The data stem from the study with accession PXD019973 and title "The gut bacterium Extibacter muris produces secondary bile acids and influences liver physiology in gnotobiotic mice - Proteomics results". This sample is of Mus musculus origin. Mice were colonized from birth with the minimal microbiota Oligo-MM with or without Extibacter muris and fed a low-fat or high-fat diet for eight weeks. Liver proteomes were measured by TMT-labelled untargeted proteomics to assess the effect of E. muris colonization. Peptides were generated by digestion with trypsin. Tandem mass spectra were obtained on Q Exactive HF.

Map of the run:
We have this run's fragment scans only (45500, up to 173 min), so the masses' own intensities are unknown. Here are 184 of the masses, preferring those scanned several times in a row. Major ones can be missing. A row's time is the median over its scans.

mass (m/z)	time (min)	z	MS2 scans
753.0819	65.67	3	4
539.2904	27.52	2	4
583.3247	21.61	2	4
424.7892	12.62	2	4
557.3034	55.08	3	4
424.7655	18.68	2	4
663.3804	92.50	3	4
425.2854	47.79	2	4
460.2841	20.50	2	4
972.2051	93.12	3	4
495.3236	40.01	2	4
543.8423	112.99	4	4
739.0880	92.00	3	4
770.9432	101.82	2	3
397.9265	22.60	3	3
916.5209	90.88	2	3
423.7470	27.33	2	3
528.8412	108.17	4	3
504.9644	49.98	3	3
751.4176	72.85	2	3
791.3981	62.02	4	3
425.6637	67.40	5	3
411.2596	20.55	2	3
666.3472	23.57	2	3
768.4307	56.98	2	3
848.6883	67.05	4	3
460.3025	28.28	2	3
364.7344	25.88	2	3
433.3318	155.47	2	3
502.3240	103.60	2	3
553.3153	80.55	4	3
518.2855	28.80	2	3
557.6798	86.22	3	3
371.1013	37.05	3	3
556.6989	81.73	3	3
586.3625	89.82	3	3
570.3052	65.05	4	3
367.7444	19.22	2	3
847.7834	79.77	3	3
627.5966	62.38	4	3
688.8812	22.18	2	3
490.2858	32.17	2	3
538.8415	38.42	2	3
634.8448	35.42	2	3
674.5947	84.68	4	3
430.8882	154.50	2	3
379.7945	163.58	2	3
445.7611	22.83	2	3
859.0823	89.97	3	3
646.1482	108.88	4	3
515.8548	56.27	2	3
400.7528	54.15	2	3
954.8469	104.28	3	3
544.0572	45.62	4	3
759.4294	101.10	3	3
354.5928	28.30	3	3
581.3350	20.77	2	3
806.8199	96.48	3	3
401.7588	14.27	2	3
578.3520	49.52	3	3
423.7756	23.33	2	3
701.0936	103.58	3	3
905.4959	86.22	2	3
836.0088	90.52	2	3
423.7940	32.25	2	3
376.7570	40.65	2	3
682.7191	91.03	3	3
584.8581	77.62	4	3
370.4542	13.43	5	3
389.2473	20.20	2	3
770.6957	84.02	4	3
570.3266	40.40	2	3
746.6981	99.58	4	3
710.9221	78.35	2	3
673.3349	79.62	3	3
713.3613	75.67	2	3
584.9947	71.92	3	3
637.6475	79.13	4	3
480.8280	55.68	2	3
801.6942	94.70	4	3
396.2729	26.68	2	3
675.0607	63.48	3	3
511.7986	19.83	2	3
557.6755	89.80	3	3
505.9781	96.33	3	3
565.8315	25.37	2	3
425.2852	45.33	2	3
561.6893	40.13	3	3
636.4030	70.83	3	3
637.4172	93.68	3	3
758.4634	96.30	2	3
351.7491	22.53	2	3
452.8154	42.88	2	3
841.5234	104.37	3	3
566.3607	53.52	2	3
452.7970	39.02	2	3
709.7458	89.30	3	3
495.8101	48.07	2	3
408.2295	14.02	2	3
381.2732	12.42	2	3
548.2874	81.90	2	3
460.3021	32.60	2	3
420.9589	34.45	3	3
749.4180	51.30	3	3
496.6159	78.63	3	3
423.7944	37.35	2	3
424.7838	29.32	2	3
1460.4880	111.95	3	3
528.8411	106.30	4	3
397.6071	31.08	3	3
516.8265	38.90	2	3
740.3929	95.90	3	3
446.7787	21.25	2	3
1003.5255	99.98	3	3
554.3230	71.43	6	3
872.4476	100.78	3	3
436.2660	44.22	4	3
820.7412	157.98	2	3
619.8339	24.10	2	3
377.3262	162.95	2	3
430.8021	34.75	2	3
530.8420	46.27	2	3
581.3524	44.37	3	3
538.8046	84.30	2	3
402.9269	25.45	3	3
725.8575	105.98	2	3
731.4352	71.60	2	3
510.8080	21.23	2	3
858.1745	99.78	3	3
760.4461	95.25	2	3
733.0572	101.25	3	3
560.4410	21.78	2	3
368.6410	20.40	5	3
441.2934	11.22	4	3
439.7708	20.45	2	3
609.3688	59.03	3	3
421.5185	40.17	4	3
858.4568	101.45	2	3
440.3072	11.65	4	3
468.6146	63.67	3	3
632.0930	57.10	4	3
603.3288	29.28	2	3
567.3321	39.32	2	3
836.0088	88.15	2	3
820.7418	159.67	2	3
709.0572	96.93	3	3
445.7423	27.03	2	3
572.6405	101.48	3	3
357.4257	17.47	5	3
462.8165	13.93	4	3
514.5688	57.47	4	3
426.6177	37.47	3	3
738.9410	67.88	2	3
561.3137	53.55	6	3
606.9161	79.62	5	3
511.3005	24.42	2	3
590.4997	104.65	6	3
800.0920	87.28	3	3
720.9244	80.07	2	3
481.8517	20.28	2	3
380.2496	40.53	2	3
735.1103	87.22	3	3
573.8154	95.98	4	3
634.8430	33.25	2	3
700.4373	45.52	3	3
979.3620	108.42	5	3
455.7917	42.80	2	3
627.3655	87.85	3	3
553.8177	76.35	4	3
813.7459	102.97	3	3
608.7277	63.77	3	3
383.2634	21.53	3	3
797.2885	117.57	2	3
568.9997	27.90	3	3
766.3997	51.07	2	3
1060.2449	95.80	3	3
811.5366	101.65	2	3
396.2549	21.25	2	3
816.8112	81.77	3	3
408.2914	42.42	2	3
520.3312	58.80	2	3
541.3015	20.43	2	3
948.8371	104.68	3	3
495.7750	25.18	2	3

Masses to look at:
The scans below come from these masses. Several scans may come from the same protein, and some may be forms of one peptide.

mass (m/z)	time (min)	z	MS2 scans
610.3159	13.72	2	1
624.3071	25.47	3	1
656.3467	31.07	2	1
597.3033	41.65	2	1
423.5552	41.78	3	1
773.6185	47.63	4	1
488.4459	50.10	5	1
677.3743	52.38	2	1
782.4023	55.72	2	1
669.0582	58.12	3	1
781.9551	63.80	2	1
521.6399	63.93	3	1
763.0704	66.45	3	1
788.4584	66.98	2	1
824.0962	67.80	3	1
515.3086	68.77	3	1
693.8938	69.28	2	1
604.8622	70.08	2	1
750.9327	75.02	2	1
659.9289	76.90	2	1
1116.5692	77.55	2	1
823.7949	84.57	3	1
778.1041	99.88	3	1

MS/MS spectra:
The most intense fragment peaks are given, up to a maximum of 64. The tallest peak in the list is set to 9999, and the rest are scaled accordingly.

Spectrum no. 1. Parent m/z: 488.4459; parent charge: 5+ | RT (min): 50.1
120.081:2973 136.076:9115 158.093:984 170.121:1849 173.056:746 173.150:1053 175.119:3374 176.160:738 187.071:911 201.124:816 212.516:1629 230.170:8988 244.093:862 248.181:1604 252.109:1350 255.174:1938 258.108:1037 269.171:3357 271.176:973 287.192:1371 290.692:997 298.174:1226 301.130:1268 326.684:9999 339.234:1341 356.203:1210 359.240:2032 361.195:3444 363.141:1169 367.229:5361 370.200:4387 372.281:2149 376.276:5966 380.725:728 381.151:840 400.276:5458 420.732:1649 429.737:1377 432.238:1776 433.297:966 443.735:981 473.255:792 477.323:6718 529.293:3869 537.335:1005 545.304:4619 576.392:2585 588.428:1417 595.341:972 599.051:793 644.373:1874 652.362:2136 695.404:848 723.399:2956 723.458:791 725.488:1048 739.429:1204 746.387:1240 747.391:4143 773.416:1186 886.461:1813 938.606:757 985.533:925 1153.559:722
Peak labels: 136.08 is imm. Y, 158.09 is y1-NH3, 175.12 is y1, 230.17 is intact tag, 244.09 is DGA internal, 258.11 is GEA internal, 271.18 is y2-NH3, 298.17 is b3^2, 326.68 is b4^2, 339.23 is a1, 359.24 is y3, 363.14 is HNE-H2O internal, 367.23 is b1, 381.15 is HNE internal, 443.74 is b6^2, 545.30 is y5, 595.34 is b3, 644.37 is y6, 652.36 is b4, 695.40 is a5, 723.40 is b5, 773.42 is y7, 886.46 is b6, 985.53 is b7, 1153.56 is y10
Peptide matches:
* (tmt)-HIDGAYVYHNEHEVGEAIR | 99%

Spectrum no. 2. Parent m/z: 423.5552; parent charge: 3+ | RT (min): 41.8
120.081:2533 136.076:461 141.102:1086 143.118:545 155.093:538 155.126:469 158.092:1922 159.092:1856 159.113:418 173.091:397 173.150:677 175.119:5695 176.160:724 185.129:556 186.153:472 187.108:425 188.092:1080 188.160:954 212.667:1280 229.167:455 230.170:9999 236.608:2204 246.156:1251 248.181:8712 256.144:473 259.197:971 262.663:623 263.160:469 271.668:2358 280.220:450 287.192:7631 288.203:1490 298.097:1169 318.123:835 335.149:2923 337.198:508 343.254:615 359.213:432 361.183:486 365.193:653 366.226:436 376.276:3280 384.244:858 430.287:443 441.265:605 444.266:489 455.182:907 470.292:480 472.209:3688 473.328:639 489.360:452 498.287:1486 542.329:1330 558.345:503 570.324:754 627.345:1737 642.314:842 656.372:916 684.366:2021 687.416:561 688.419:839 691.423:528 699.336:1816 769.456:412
Peak labels: 158.09 is y1-NH3, 159.09 is imm. W, 175.12 is y1, 230.17 is intact tag, 236.61 is y3^2, 259.20 is a1, 287.19 is b1, 298.10 is HC(cam) internal, 318.12 is y2-NH3, 335.15 is y2, 365.19 is GGIH internal, 384.24 is b2, 455.18 is y3-NH3, 472.21 is y3, 542.33 is a3, 570.32 is b3, 627.35 is b4, 642.31 is y5, 656.37 is a5, 684.37 is b5, 699.34 is y6
Peptide matches:
* (tmt)-GPWGGIHC(cam)R | 99%

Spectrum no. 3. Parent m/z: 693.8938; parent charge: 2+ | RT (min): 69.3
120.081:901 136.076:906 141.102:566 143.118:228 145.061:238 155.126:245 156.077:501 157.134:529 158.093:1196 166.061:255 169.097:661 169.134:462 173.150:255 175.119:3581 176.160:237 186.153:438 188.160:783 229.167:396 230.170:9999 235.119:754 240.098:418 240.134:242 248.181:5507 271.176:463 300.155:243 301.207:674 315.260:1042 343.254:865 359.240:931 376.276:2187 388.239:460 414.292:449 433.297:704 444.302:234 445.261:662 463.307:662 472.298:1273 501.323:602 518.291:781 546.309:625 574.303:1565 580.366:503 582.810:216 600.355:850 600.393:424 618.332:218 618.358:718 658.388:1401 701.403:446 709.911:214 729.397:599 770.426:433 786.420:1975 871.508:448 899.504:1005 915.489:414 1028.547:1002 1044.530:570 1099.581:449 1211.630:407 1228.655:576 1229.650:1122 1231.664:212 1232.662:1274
Peak labels: 158.09 is y1-NH3, 175.12 is y1, 230.17 is intact tag, 271.18 is y2-NH3, 300.16 is EGL internal, 315.26 is a1, 343.25 is b1, 359.24 is y3, 444.30 is a2, 472.30 is b2, 600.36 is b3, 658.39 is y6, 701.40 is a4, 729.40 is b4, 786.42 is b5, 871.51 is a6, 899.50 is b6, 915.49 is y8, 1028.55 is b7, 1044.53 is y9, 1099.58 is b8
Peptide matches:
* (tmt)-LEQEGLEALR | 99%

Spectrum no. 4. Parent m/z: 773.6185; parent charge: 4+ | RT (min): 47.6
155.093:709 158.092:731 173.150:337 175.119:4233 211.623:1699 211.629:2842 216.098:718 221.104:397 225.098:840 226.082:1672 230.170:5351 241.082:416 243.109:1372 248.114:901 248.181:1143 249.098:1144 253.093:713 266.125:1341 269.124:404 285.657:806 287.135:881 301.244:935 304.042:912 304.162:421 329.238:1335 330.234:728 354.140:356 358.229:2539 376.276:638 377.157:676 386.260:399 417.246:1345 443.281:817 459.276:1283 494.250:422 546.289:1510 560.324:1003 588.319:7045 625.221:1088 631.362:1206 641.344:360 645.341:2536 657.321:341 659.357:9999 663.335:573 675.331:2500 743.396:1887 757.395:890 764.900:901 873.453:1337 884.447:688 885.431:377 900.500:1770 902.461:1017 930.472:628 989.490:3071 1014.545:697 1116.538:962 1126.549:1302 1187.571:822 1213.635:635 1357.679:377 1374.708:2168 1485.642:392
Peak labels: 158.09 is y1-NH3, 175.12 is y1, 216.10 is SQ internal, 225.10 is HS internal, 230.17 is intact tag, 243.11 is QN internal, 253.09 is DH internal, 266.13 is QH internal, 287.14 is y2-NH3, 304.16 is y2, 330.23 is a1, 358.23 is b1, 417.25 is y3, 459.28 is b2, 546.29 is y4, 560.32 is a3, 588.32 is b3, 631.36 is a4, 641.34 is b4-H2O, 657.32 is y5-H2O, 659.36 is b4, 675.33 is y5, 884.45 is y7-H2O, 885.43 is y7-NH3, 900.50 is b6, 902.46 is y7, 989.49 is y8, 1014.55 is b7, 1126.55 is y9, 1213.64 is b9, 1485.64 is y12
Peptide matches:
* (tmt)-QTEALQNQAQHQEDDHSQVEELER | 99%

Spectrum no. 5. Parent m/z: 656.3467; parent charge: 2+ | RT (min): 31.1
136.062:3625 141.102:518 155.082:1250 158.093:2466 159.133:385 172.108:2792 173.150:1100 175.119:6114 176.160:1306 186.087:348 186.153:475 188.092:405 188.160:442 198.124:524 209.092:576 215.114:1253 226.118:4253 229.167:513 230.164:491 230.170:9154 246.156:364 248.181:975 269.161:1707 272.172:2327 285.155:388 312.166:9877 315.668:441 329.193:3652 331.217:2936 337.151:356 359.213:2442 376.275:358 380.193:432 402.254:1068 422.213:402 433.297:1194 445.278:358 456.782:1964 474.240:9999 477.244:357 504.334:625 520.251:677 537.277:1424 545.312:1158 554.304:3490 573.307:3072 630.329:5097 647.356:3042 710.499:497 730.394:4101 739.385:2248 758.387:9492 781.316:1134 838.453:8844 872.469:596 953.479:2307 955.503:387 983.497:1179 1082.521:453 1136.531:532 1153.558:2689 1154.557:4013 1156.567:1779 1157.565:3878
Peak labels: 155.08 is PG internal, 158.09 is y1-NH3, 175.12 is y1, 186.09 is GQ internal, 198.12 is QP-CO internal, 215.11 is y2-NH3, 226.12 is QP internal, 230.17 is intact tag, 285.16 is VGQ internal, 312.17 is y3-NH3, 329.19 is y3, 331.22 is a1, 359.21 is b1, 380.19 is PQPG internal, 474.24 is b2, 477.24 is y9^2, 537.28 is y5-NH3, 545.31 is a3, 554.30 is y5, 573.31 is b3, 630.33 is b4, 730.39 is a5, 739.39 is y7, 758.39 is b5, 838.45 is y8, 953.48 is y9, 955.50 is a7, 983.50 is b7
Peptide matches:
* (tmt)-EDVGQPQPGR | 99%

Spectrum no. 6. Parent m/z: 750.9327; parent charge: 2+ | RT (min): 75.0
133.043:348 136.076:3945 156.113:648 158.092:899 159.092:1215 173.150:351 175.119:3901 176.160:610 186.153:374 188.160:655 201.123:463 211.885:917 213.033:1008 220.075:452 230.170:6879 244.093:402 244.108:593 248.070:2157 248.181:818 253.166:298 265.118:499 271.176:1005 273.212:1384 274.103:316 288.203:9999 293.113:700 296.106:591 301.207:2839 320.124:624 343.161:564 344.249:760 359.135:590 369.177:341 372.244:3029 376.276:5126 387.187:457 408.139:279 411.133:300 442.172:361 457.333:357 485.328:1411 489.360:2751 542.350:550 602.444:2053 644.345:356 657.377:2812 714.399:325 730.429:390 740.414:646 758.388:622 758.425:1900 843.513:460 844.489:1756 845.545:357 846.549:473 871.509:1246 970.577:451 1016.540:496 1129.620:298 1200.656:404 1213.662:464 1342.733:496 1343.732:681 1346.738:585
Peak labels: 158.09 is y1-NH3, 175.12 is y1, 230.17 is intact tag, 244.09 is QD internal, 271.18 is y2-NH3, 273.21 is a1, 274.10 is GDT internal, 288.20 is y2, 301.21 is b1, 343.16 is VQD internal, 344.25 is a2, 372.24 is b2, 387.19 is IGDT internal, 457.33 is a3, 485.33 is b3, 542.35 is b4, 657.38 is b5, 730.43 is a6, 740.41 is b6-H2O, 758.43 is b6, 843.51 is a7, 844.49 is y7, 871.51 is b7, 970.58 is b8, 1016.54 is y9, 1129.62 is y10, 1200.66 is y11, 1213.66 is b10
Peptide matches:
* (tmt)-AAIGDTLVQDIR | 99%

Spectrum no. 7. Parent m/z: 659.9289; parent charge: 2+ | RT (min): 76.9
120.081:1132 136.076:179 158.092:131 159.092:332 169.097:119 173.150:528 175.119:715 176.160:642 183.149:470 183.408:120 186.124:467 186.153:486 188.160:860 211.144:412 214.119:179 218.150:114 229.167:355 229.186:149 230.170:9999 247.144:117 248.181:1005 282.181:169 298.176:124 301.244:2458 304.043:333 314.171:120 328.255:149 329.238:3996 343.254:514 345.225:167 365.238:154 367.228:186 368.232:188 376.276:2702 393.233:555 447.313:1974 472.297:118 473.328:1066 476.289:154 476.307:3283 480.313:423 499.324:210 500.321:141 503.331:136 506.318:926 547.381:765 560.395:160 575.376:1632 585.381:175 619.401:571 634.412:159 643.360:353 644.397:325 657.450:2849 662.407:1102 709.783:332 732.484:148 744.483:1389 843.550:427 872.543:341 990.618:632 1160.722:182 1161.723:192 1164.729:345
Peak labels: 120.08 is imm. F, 183.15 is PL-CO internal, 211.14 is PL internal, 230.17 is intact tag, 247.14 is FV internal, 282.18 is PLA internal, 298.18 is SPL internal, 301.24 is a1, 329.24 is b1, 376.28 is y1, 447.31 is y2, 476.31 is b2, 547.38 is a3, 560.40 is y3, 575.38 is b3, 634.41 is a4, 644.40 is b4-H2O, 657.45 is y4, 662.41 is b4, 744.48 is y5, 843.55 is y6, 872.54 is b6, 990.62 is y7
Peptide matches:
* (tmt)-VFVSPLAK(tmt) | 99%

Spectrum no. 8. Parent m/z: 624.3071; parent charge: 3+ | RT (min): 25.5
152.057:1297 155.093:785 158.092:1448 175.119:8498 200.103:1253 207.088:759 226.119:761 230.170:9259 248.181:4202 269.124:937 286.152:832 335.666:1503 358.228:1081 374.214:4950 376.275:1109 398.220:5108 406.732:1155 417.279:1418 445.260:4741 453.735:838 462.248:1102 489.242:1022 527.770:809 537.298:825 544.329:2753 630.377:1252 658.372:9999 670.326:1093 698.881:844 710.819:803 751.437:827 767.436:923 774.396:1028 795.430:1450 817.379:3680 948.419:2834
Peak labels: 158.09 is y1-NH3, 175.12 is y1, 200.10 is AQ internal, 230.17 is intact tag, 286.15 is y2-NH3, 358.23 is b1, 374.21 is y3, 398.22 is b5^2, 445.26 is b2, 453.74 is b6-NH3^2, 462.25 is b6^2, 489.24 is y4, 527.77 is b7^2, 544.33 is b3, 630.38 is a4, 658.37 is b4, 767.44 is a5, 795.43 is b5, 817.38 is y7, 948.42 is y8
Peptide matches:
* (tmt)-QSVNHQMAQEDAQR | 99%

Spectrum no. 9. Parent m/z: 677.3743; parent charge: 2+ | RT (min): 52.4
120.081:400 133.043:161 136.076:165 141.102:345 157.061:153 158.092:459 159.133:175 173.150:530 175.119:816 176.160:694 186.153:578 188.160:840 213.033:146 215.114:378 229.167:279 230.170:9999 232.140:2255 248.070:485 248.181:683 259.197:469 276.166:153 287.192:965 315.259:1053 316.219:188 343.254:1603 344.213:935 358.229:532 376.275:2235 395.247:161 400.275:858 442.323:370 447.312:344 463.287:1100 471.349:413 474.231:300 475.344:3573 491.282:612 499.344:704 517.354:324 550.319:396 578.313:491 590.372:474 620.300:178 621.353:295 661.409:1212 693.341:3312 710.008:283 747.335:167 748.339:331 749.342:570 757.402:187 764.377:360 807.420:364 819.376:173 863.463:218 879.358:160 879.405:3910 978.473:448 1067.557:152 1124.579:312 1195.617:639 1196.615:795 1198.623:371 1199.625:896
Peak labels: 120.08 is imm. F, 230.17 is intact tag, 259.20 is a1, 287.19 is b1, 316.22 is a2, 344.21 is b2, 376.28 is y1, 463.29 is a3, 475.34 is y2, 491.28 is b3, 550.32 is a4, 578.31 is b4, 590.37 is y3, 661.41 is y4, 693.34 is b5, 764.38 is b6, 863.46 is y6, 879.41 is b7, 978.47 is b8, 1067.56 is y8
Peptide matches:
* (tmt)-GGFSDADVK(tmt) | 99%

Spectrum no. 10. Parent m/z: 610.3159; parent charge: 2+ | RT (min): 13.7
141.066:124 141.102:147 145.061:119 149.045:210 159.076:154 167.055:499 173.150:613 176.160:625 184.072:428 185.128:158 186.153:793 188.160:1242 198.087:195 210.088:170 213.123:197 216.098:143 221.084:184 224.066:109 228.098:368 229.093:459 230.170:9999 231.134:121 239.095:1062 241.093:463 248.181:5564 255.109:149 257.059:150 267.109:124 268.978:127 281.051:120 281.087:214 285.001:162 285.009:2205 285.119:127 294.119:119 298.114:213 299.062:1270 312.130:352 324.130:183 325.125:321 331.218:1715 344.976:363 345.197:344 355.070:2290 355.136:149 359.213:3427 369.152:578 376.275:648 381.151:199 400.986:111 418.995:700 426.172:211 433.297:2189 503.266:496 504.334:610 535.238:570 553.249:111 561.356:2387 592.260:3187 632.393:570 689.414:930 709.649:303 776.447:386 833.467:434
Peak labels: 141.07 is b2-H2O, 159.08 is b2, 198.09 is b3-H2O, 216.10 is b3, 230.17 is intact tag, 255.11 is b4-H2O, 312.13 is b5-H2O, 369.15 is b6-H2O, 376.28 is y1, 426.17 is b7-H2O, 433.30 is y2, 504.33 is y3, 561.36 is y4, 632.39 is y5, 689.41 is y6, 776.45 is y7, 833.47 is y8
Peptide matches:
* TGGGGGGSGAGAGK(tmt) | 99%

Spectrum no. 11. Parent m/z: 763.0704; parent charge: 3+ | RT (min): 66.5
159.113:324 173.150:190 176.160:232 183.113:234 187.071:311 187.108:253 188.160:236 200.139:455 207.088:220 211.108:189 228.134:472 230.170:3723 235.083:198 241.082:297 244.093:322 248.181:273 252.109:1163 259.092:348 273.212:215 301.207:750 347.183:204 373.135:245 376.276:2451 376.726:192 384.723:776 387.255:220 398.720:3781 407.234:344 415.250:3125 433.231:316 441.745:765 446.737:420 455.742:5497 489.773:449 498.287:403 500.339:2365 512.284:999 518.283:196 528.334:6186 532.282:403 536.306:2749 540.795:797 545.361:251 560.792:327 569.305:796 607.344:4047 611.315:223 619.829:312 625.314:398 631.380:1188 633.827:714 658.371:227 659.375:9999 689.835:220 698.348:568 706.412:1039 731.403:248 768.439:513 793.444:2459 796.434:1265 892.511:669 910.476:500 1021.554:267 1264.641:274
Peak labels: 159.11 is VS-CO internal, 187.07 is GE internal, 187.11 is VS internal, 200.14 is NL-CO internal, 228.13 is NL internal, 230.17 is intact tag, 241.08 is EE-H2O internal, 244.09 is GGE internal, 252.11 is HN internal, 259.09 is EE internal, 273.21 is a1, 301.21 is b1, 373.14 is GGEE internal, 376.28 is y1, 387.26 is a2, 398.72 is b5^2, 415.25 is b2, 446.74 is b6-H2O^2, 455.74 is b6^2, 500.34 is a3, 512.28 is b7^2, 528.33 is b3, 532.28 is b8-NH3^2, 536.31 is y2, 540.80 is b8^2, 560.79 is b9-NH3^2, 569.31 is b9^2, 607.34 is y3, 625.31 is b10-NH3^2, 631.38 is a4, 633.83 is b10^2, 659.38 is b4, 689.84 is b11-NH3^2, 698.35 is b11^2, 706.41 is y4, 768.44 is a5, 793.44 is y5, 796.43 is b5, 892.51 is y6, 910.48 is b6, 1021.55 is y7, 1264.64 is y10
Peptide matches:
* (tmt)-ANLMHNLGGEEVSVAC(cam)K(tmt) | 99%

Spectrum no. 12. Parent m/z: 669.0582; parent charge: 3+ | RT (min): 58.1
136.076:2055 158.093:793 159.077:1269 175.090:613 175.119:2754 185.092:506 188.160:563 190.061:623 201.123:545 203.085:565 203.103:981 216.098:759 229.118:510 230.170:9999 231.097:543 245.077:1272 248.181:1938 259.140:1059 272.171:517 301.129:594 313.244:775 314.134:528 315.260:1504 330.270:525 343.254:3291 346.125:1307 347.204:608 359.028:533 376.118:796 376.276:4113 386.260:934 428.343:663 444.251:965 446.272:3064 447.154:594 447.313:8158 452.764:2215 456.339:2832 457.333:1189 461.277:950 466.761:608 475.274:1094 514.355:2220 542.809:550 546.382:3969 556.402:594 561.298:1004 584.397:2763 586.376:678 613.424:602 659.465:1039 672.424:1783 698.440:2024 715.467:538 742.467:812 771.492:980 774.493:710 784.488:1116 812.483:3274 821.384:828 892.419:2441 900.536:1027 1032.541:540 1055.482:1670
Peak labels: 159.08 is b2, 216.10 is b3, 230.17 is intact tag, 346.13 is TED internal, 376.28 is y1, 447.31 is y2, 514.36 is GVK(tmt) internal, 542.81 is b9-H2O^2, 546.38 is y3, 556.40 is VK(tmt)V internal, 586.38 is K(tmt)VE internal, 613.42 is GVK(tmt)V internal, 659.47 is y4, 672.42 is b5, 771.49 is b6, 774.49 is y5, 900.54 is b7
Peptide matches:
* SAGVK(tmt)VETTEDLVAK(tmt) | 99%

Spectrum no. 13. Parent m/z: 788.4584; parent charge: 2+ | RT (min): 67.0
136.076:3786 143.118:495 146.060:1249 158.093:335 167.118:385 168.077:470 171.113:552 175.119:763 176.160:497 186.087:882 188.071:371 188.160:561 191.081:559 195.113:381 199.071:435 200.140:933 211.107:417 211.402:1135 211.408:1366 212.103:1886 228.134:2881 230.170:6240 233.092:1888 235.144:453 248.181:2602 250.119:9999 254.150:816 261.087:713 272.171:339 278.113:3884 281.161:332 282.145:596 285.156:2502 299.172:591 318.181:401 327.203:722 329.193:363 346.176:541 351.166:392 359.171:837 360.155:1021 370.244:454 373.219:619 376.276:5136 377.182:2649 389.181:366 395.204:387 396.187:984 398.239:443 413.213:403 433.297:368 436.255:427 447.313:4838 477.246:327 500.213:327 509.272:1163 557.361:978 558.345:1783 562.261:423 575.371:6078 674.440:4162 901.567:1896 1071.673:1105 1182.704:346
Peak labels: 136.08 is imm. Y, 143.12 is GI-CO internal, 158.09 is QG-CO internal, 171.11 is GI internal, 186.09 is QG internal, 200.14 is VQ-CO internal, 228.13 is VQ internal, 230.17 is intact tag, 250.12 is a2, 261.09 is b2-NH3, 278.11 is b2, 285.16 is VQG internal, 299.17 is QGI internal, 327.20 is NLV internal, 359.17 is b3-H2O, 360.16 is b3-NH3, 376.28 is y1, 377.18 is b3, 398.24 is VQGI internal, 413.21 is QGIN internal, 447.31 is y2, 557.36 is y3-H2O, 558.35 is y3-NH3, 562.26 is b5, 575.37 is y3, 674.44 is y4, 901.57 is y6, 1071.67 is y8, 1182.70 is y9-NH3
Peptide matches:
* NYVQGINLVQAK(tmt) | 99%

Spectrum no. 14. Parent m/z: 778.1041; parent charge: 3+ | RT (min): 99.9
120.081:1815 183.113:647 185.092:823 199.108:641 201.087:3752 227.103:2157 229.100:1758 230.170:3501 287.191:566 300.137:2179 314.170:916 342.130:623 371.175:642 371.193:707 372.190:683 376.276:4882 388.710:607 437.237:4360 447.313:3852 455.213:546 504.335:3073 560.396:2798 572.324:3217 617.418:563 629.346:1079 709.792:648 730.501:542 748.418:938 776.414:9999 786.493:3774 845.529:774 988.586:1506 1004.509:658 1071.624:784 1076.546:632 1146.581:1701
Peak labels: 120.08 is imm. F, 199.11 is TP internal, 227.10 is PE internal, 229.10 is PM internal, 230.17 is intact tag, 287.19 is b1, 300.14 is PMA internal, 314.17 is EIA internal, 371.18 is PMAA internal, 376.28 is y1, 447.31 is y2, 560.40 is y3, 572.32 is b4, 629.35 is b5, 748.42 is a6, 776.41 is b6, 786.49 is y5, 988.59 is y7, 1004.51 is b8, 1146.58 is b10
Peptide matches:
* (tmt)-GIGN(deam)GFPMAAVVTTPEIAK(tmt) | 95%

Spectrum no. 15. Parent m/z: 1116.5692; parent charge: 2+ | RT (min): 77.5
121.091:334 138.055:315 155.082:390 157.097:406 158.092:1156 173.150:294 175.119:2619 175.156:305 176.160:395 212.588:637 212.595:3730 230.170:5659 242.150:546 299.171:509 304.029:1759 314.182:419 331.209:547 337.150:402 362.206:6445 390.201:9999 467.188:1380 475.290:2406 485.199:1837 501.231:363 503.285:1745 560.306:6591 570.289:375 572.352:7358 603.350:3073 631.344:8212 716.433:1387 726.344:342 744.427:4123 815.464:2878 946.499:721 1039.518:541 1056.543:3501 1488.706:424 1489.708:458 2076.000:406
Peak labels: 155.08 is PG internal, 157.10 is GV internal, 158.09 is y1-NH3, 175.12 is y1, 230.17 is intact tag, 242.15 is LQ internal, 299.17 is LQG internal, 314.18 is y3-NH3, 331.21 is y3, 362.21 is a1, 390.20 is b1, 475.29 is a2, 485.20 is PGAGSD internal, 503.29 is b2, 560.31 is b3, 572.35 is y5, 603.35 is a4, 631.34 is b4, 716.43 is a5, 744.43 is b5, 815.46 is b6, 946.50 is b7, 1039.52 is y11-NH3, 1056.54 is y11, 1488.71 is y15, 1489.71 is y15+i
Peptide matches:
* (tmt)-C(cam)IGAIAMTEPGAGSDLQGVR | 99%

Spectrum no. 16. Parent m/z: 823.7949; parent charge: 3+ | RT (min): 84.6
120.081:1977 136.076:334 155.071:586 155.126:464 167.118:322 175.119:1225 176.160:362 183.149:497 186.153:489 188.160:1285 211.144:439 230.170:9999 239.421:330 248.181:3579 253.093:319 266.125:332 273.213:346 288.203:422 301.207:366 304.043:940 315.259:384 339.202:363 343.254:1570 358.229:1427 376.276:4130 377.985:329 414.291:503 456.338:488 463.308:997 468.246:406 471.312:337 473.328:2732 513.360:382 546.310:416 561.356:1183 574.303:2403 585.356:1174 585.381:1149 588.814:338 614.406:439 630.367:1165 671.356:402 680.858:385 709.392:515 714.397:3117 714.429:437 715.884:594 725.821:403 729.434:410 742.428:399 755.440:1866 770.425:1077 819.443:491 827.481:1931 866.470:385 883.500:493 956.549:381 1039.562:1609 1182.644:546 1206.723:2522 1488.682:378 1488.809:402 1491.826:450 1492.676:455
Peak labels: 175.12 is y1, 230.17 is intact tag, 288.20 is y2, 339.20 is LQP internal, 358.23 is b1, 468.25 is PGLAE internal, 471.31 is b2, 585.36 is b3, 588.81 is b8^2, 680.86 is b10^2, 714.40 is b4, 755.44 is y7, 827.48 is b5, 866.47 is y8-NH3, 883.50 is y8, 1039.56 is b7, 1206.72 is y11
Peptide matches:
* (tmt)-QLNELPDHSPLLQPGLAELR | 99%

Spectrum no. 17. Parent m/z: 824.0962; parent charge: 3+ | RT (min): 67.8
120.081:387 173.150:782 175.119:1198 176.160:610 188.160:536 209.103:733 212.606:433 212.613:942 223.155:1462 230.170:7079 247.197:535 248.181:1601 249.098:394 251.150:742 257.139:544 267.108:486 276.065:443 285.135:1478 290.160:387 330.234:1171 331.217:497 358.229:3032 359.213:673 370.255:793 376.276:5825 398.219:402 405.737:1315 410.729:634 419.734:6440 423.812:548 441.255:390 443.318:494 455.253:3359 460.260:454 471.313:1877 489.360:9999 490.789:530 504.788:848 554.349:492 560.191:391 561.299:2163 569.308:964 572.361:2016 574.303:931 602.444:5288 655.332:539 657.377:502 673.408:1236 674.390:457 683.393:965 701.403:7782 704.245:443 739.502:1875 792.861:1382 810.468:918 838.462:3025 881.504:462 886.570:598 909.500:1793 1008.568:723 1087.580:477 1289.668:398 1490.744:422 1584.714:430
Peak labels: 120.08 is imm. F, 209.10 is HA internal, 223.16 is HI-CO internal, 230.17 is intact tag, 249.10 is EH-H2O internal, 251.15 is HI internal, 257.14 is FH-CO internal, 267.11 is EH internal, 276.07 is DC(cam) internal, 285.14 is FH internal, 330.23 is a1, 358.23 is b1, 370.26 is y4^2, 376.28 is y1, 398.22 is FHI internal, 410.73 is b5-H2O^2, 419.73 is b5^2, 443.32 is a2, 455.25 is b6^2, 471.31 is b2, 489.36 is y2, 504.79 is b7^2, 554.35 is b3-H2O, 560.19 is C(cam)DFH internal, 569.31 is b8^2, 572.36 is b3, 602.44 is y3, 655.33 is b10^2, 673.41 is a4, 683.39 is b4-H2O, 701.40 is b4, 739.50 is y4, 792.86 is b12^2, 810.47 is a5, 838.46 is b5, 881.50 is a6, 886.57 is y5, 909.50 is b6, 1008.57 is b7, 1584.71 is b12
Peptide matches:
* (tmt)-QLTEHAVEGDC(cam)DFHILK(tmt) | 99%
Another precursor seems to contribute: (tmt)-ETTIQGLDGLSER [z=2] - 175.12 is y1, 460.26 is b2, 561.30 is y5, 674.39 is b4, 1087.58 is b8, 1289.67 is y12

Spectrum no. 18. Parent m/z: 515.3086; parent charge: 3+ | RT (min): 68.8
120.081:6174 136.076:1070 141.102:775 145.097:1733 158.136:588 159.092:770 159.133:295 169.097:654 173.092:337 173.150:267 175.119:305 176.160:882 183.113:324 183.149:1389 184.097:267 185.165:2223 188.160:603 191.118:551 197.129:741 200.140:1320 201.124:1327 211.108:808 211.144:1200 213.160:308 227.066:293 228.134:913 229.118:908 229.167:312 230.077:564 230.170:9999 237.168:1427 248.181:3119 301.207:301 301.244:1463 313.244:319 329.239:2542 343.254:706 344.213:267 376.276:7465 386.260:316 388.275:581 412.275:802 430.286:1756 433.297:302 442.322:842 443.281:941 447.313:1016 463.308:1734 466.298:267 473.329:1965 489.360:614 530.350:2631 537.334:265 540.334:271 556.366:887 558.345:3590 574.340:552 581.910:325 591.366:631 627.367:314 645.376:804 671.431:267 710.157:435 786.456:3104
Peak labels: 230.17 is intact tag, 237.17 is y2^2, 301.24 is a1, 329.24 is b1, 376.28 is y1, 412.28 is b2-H2O, 430.29 is b2, 473.33 is y2, 530.35 is y3, 540.33 is b3-H2O, 558.35 is b3, 627.37 is y4-H2O, 645.38 is y4, 671.43 is b4, 786.46 is b5
Peptide matches:
* (tmt)-VTQLDLDGPK(tmt) | 99%

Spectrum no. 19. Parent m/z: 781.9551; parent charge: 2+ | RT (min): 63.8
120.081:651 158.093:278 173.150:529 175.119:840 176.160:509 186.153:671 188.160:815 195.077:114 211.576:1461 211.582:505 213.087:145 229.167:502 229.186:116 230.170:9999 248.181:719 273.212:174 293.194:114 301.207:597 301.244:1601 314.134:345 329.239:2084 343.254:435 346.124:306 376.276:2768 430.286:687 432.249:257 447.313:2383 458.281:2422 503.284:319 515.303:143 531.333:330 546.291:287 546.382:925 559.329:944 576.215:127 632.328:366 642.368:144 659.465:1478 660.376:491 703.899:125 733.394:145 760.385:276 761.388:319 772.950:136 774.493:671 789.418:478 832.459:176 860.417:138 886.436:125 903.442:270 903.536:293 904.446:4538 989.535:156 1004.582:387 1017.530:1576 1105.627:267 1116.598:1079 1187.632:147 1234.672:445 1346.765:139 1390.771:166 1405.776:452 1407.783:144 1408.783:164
Compared with scan 12, this peptide measures about 442.26 Da lighter. Recurring here: that scan's y1, y2, y3, y4 and y5. Shifted by that mass: that scan's b6 to 329.24 (b1 here), b7 to 458.28 (b2 here).
Peak labels: 230.17 is intact tag, 301.24 is a1, 329.24 is b1, 346.12 is TED internal, 376.28 is y1, 430.29 is a2, 447.31 is y2, 458.28 is b2, 531.33 is a3, 546.38 is y3, 559.33 is b3, 642.37 is b4-H2O, 659.47 is y4, 660.38 is b4, 772.95 is precursor-H2O^2, 774.49 is y5, 789.42 is b5, 886.44 is b6-H2O, 903.54 is y6, 904.45 is b6, 989.54 is a7, 1004.58 is y7, 1017.53 is b7, 1105.63 is y8, 1116.60 is b8, 1187.63 is b9, 1234.67 is y9
Peptide matches:
* (tmt)-VETTEDLVAK(tmt) | 99%

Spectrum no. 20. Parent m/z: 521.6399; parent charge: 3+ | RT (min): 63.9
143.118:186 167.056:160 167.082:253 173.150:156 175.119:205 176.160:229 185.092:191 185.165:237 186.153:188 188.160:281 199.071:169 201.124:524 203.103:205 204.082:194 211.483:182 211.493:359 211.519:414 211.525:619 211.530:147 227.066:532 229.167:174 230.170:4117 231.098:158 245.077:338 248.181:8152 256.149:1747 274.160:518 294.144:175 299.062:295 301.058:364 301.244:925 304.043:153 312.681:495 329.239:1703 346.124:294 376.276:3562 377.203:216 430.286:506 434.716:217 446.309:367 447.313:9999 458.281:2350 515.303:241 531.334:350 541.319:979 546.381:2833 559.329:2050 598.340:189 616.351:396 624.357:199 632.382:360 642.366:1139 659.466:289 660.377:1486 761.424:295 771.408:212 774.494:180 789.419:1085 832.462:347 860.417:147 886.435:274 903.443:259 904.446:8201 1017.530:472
Same neutral mass as scan 19, in a different charge state and at about the same time. The peaks in common include scan 19's b5, b6, b7, y1, y2, y3, y4 and y5.
Peak labels: 185.09 is TT-H2O internal, 203.10 is TT internal, 227.07 is ED-H2O internal, 230.17 is intact tag, 231.10 is ET internal, 245.08 is ED internal, 301.24 is a1, 329.24 is b1, 346.12 is TED internal, 376.28 is y1, 430.29 is a2, 447.31 is y2, 458.28 is b2, 531.33 is a3, 541.32 is b3-H2O, 546.38 is y3, 559.33 is b3, 632.38 is a4, 642.37 is b4-H2O, 659.47 is y4, 660.38 is b4, 761.42 is a5, 771.41 is b5-H2O, 774.49 is y5, 789.42 is b5, 886.44 is b6-H2O, 904.45 is b6, 1017.53 is b7
Peptide matches:
* (tmt)-VETTEDLVAK(tmt) | 99%

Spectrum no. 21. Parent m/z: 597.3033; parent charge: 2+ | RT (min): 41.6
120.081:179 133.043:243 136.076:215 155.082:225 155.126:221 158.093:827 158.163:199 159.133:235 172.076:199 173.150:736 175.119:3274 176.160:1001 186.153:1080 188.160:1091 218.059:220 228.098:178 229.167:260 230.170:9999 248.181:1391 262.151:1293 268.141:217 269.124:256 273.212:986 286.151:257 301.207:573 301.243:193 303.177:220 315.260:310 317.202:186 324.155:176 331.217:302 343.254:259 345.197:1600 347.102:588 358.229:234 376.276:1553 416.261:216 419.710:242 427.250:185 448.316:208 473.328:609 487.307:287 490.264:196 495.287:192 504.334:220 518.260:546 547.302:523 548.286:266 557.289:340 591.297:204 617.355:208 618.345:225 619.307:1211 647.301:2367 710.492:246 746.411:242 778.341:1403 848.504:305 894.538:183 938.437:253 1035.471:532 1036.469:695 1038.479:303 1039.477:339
Peak labels: 133.04 is imm. C(cam), 158.09 is y1-NH3, 175.12 is y1, 230.17 is intact tag, 273.21 is a1, 286.15 is y2-NH3, 301.21 is b1, 303.18 is y2, 347.10 is GC(cam)E internal, 358.23 is b2, 416.26 is y3, 490.26 is a3, 518.26 is b3, 547.30 is y4, 619.31 is a4, 647.30 is b4, 778.34 is b5
Peptide matches:
* (tmt)-AGC(cam)EMLQR | 95%

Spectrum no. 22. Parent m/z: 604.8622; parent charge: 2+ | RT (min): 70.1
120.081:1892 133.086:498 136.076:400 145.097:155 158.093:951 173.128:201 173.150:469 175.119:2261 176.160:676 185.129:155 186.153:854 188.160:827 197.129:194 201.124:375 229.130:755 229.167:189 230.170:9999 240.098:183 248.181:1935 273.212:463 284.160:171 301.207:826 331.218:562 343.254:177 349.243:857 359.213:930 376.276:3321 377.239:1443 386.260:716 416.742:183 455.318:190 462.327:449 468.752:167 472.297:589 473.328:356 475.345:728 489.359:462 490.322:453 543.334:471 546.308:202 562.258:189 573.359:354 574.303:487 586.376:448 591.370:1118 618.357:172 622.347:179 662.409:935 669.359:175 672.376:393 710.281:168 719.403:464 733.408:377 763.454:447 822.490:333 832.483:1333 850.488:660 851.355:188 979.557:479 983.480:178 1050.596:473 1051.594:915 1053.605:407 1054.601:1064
Peak labels: 120.08 is imm. F, 158.09 is y1-NH3, 175.12 is y1, 229.13 is y2-NH3, 230.17 is intact tag, 349.24 is a1, 377.24 is b1, 462.33 is a2, 490.32 is b2, 573.36 is b3-H2O, 591.37 is b3, 618.36 is y6, 662.41 is b4, 719.40 is y7, 763.45 is b5, 822.49 is a6, 832.48 is y8, 850.49 is b6
Peptide matches:
* (tmt)-FLTATSLAR | 99%

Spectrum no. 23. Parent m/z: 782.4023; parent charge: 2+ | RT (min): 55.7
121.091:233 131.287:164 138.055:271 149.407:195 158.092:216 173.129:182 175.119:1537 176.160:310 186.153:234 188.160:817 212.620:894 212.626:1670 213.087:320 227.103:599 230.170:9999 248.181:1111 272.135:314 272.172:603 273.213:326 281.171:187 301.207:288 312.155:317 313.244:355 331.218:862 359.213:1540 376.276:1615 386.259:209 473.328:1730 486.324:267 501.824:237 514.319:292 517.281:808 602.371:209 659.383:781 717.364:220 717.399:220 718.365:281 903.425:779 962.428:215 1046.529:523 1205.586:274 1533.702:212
Peak labels: 230.17 is intact tag, 331.22 is a1, 359.21 is b1, 376.28 is y1, 473.33 is y2, 602.37 is y3, 717.40 is y4, 962.43 is b6, 1205.59 is y8
Peptide matches:
* (tmt)-EPEFDDEPK(tmt) | 80%

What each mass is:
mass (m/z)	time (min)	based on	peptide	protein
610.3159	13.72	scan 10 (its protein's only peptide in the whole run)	TGGGGGGSGAGAGK(tmt)	Cebpa (rests on one peptide)
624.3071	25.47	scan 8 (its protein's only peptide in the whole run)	(tmt)-QSVNHQMAQEDAQR	Anxa7 (rests on one peptide)
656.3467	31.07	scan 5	(tmt)-EDVGQPQPGR	Tagln2
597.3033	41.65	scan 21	(tmt)-AGC(cam)EMLQR	Scrn2
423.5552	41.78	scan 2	(tmt)-GPWGGIHC(cam)R	Agxt2
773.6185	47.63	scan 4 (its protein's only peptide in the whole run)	(tmt)-QTEALQNQAQHQEDDHSQVEELER	Pdxdc1 (rests on one peptide)
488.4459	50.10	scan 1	(tmt)-HIDGAYVYHNEHEVGEAIR	Akr1d1
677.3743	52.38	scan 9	(tmt)-GGFSDADVK(tmt)	Thrap3
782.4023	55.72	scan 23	(tmt)-EPEFDDEPK(tmt) (uncertain)	Thrap3, if the peptide is right
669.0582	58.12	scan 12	SAGVK(tmt)VETTEDLVAK(tmt)	Etfb
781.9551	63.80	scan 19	(tmt)-VETTEDLVAK(tmt)	Etfb
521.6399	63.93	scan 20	(tmt)-VETTEDLVAK(tmt)	Etfb
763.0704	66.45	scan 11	(tmt)-ANLMHNLGGEEVSVAC(cam)K(tmt)	Ahsg
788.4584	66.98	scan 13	NYVQGINLVQAK(tmt)	Mrpl12
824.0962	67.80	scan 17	(tmt)-QLTEHAVEGDC(cam)DFHILK(tmt)	Ahsg
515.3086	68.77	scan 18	(tmt)-VTQLDLDGPK(tmt)	Pdap1
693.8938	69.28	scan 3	(tmt)-LEQEGLEALR	Scrn2
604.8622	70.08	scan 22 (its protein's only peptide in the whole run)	(tmt)-FLTATSLAR	Aadat (rests on one peptide)
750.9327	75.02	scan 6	(tmt)-AAIGDTLVQDIR	Pbld2 (or a close relative)
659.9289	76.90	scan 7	(tmt)-VFVSPLAK(tmt)	Dlat
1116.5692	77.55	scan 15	(tmt)-C(cam)IGAIAMTEPGAGSDLQGVR	Acadl
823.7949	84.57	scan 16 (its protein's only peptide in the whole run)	(tmt)-QLNELPDHSPLLQPGLAELR	Ttpa (rests on one peptide)
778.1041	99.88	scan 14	(tmt)-GIGN(deam)GFPMAAVVTTPEIAK(tmt)	Agxt2

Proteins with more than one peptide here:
- Scans 2 and 14: 2 peptides of Alanine--glyoxylate aminotransferase 2, mitochondrial (Agxt2, Q3UEG6). These scans cover residues 233-241 and 350-368 of its 513 residues.
- Scans 3 and 21: 2 peptides of Secernin-2 (Scrn2, Q8VCA8). These scans cover residues 248-255 and 386-395 of its 425 residues.
- Scans 11 and 17: 2 peptides of Alpha-2-HS-glycoprotein (Ahsg, P29699). These scans cover residues 104-120 and 232-248 of its 345 residues.
- Scans 12, 19 and 20: 2 peptides of Electron transfer flavoprotein subunit beta (Etfb, Q9DCW4). These scans cover residues 234-248 of its 255 residues.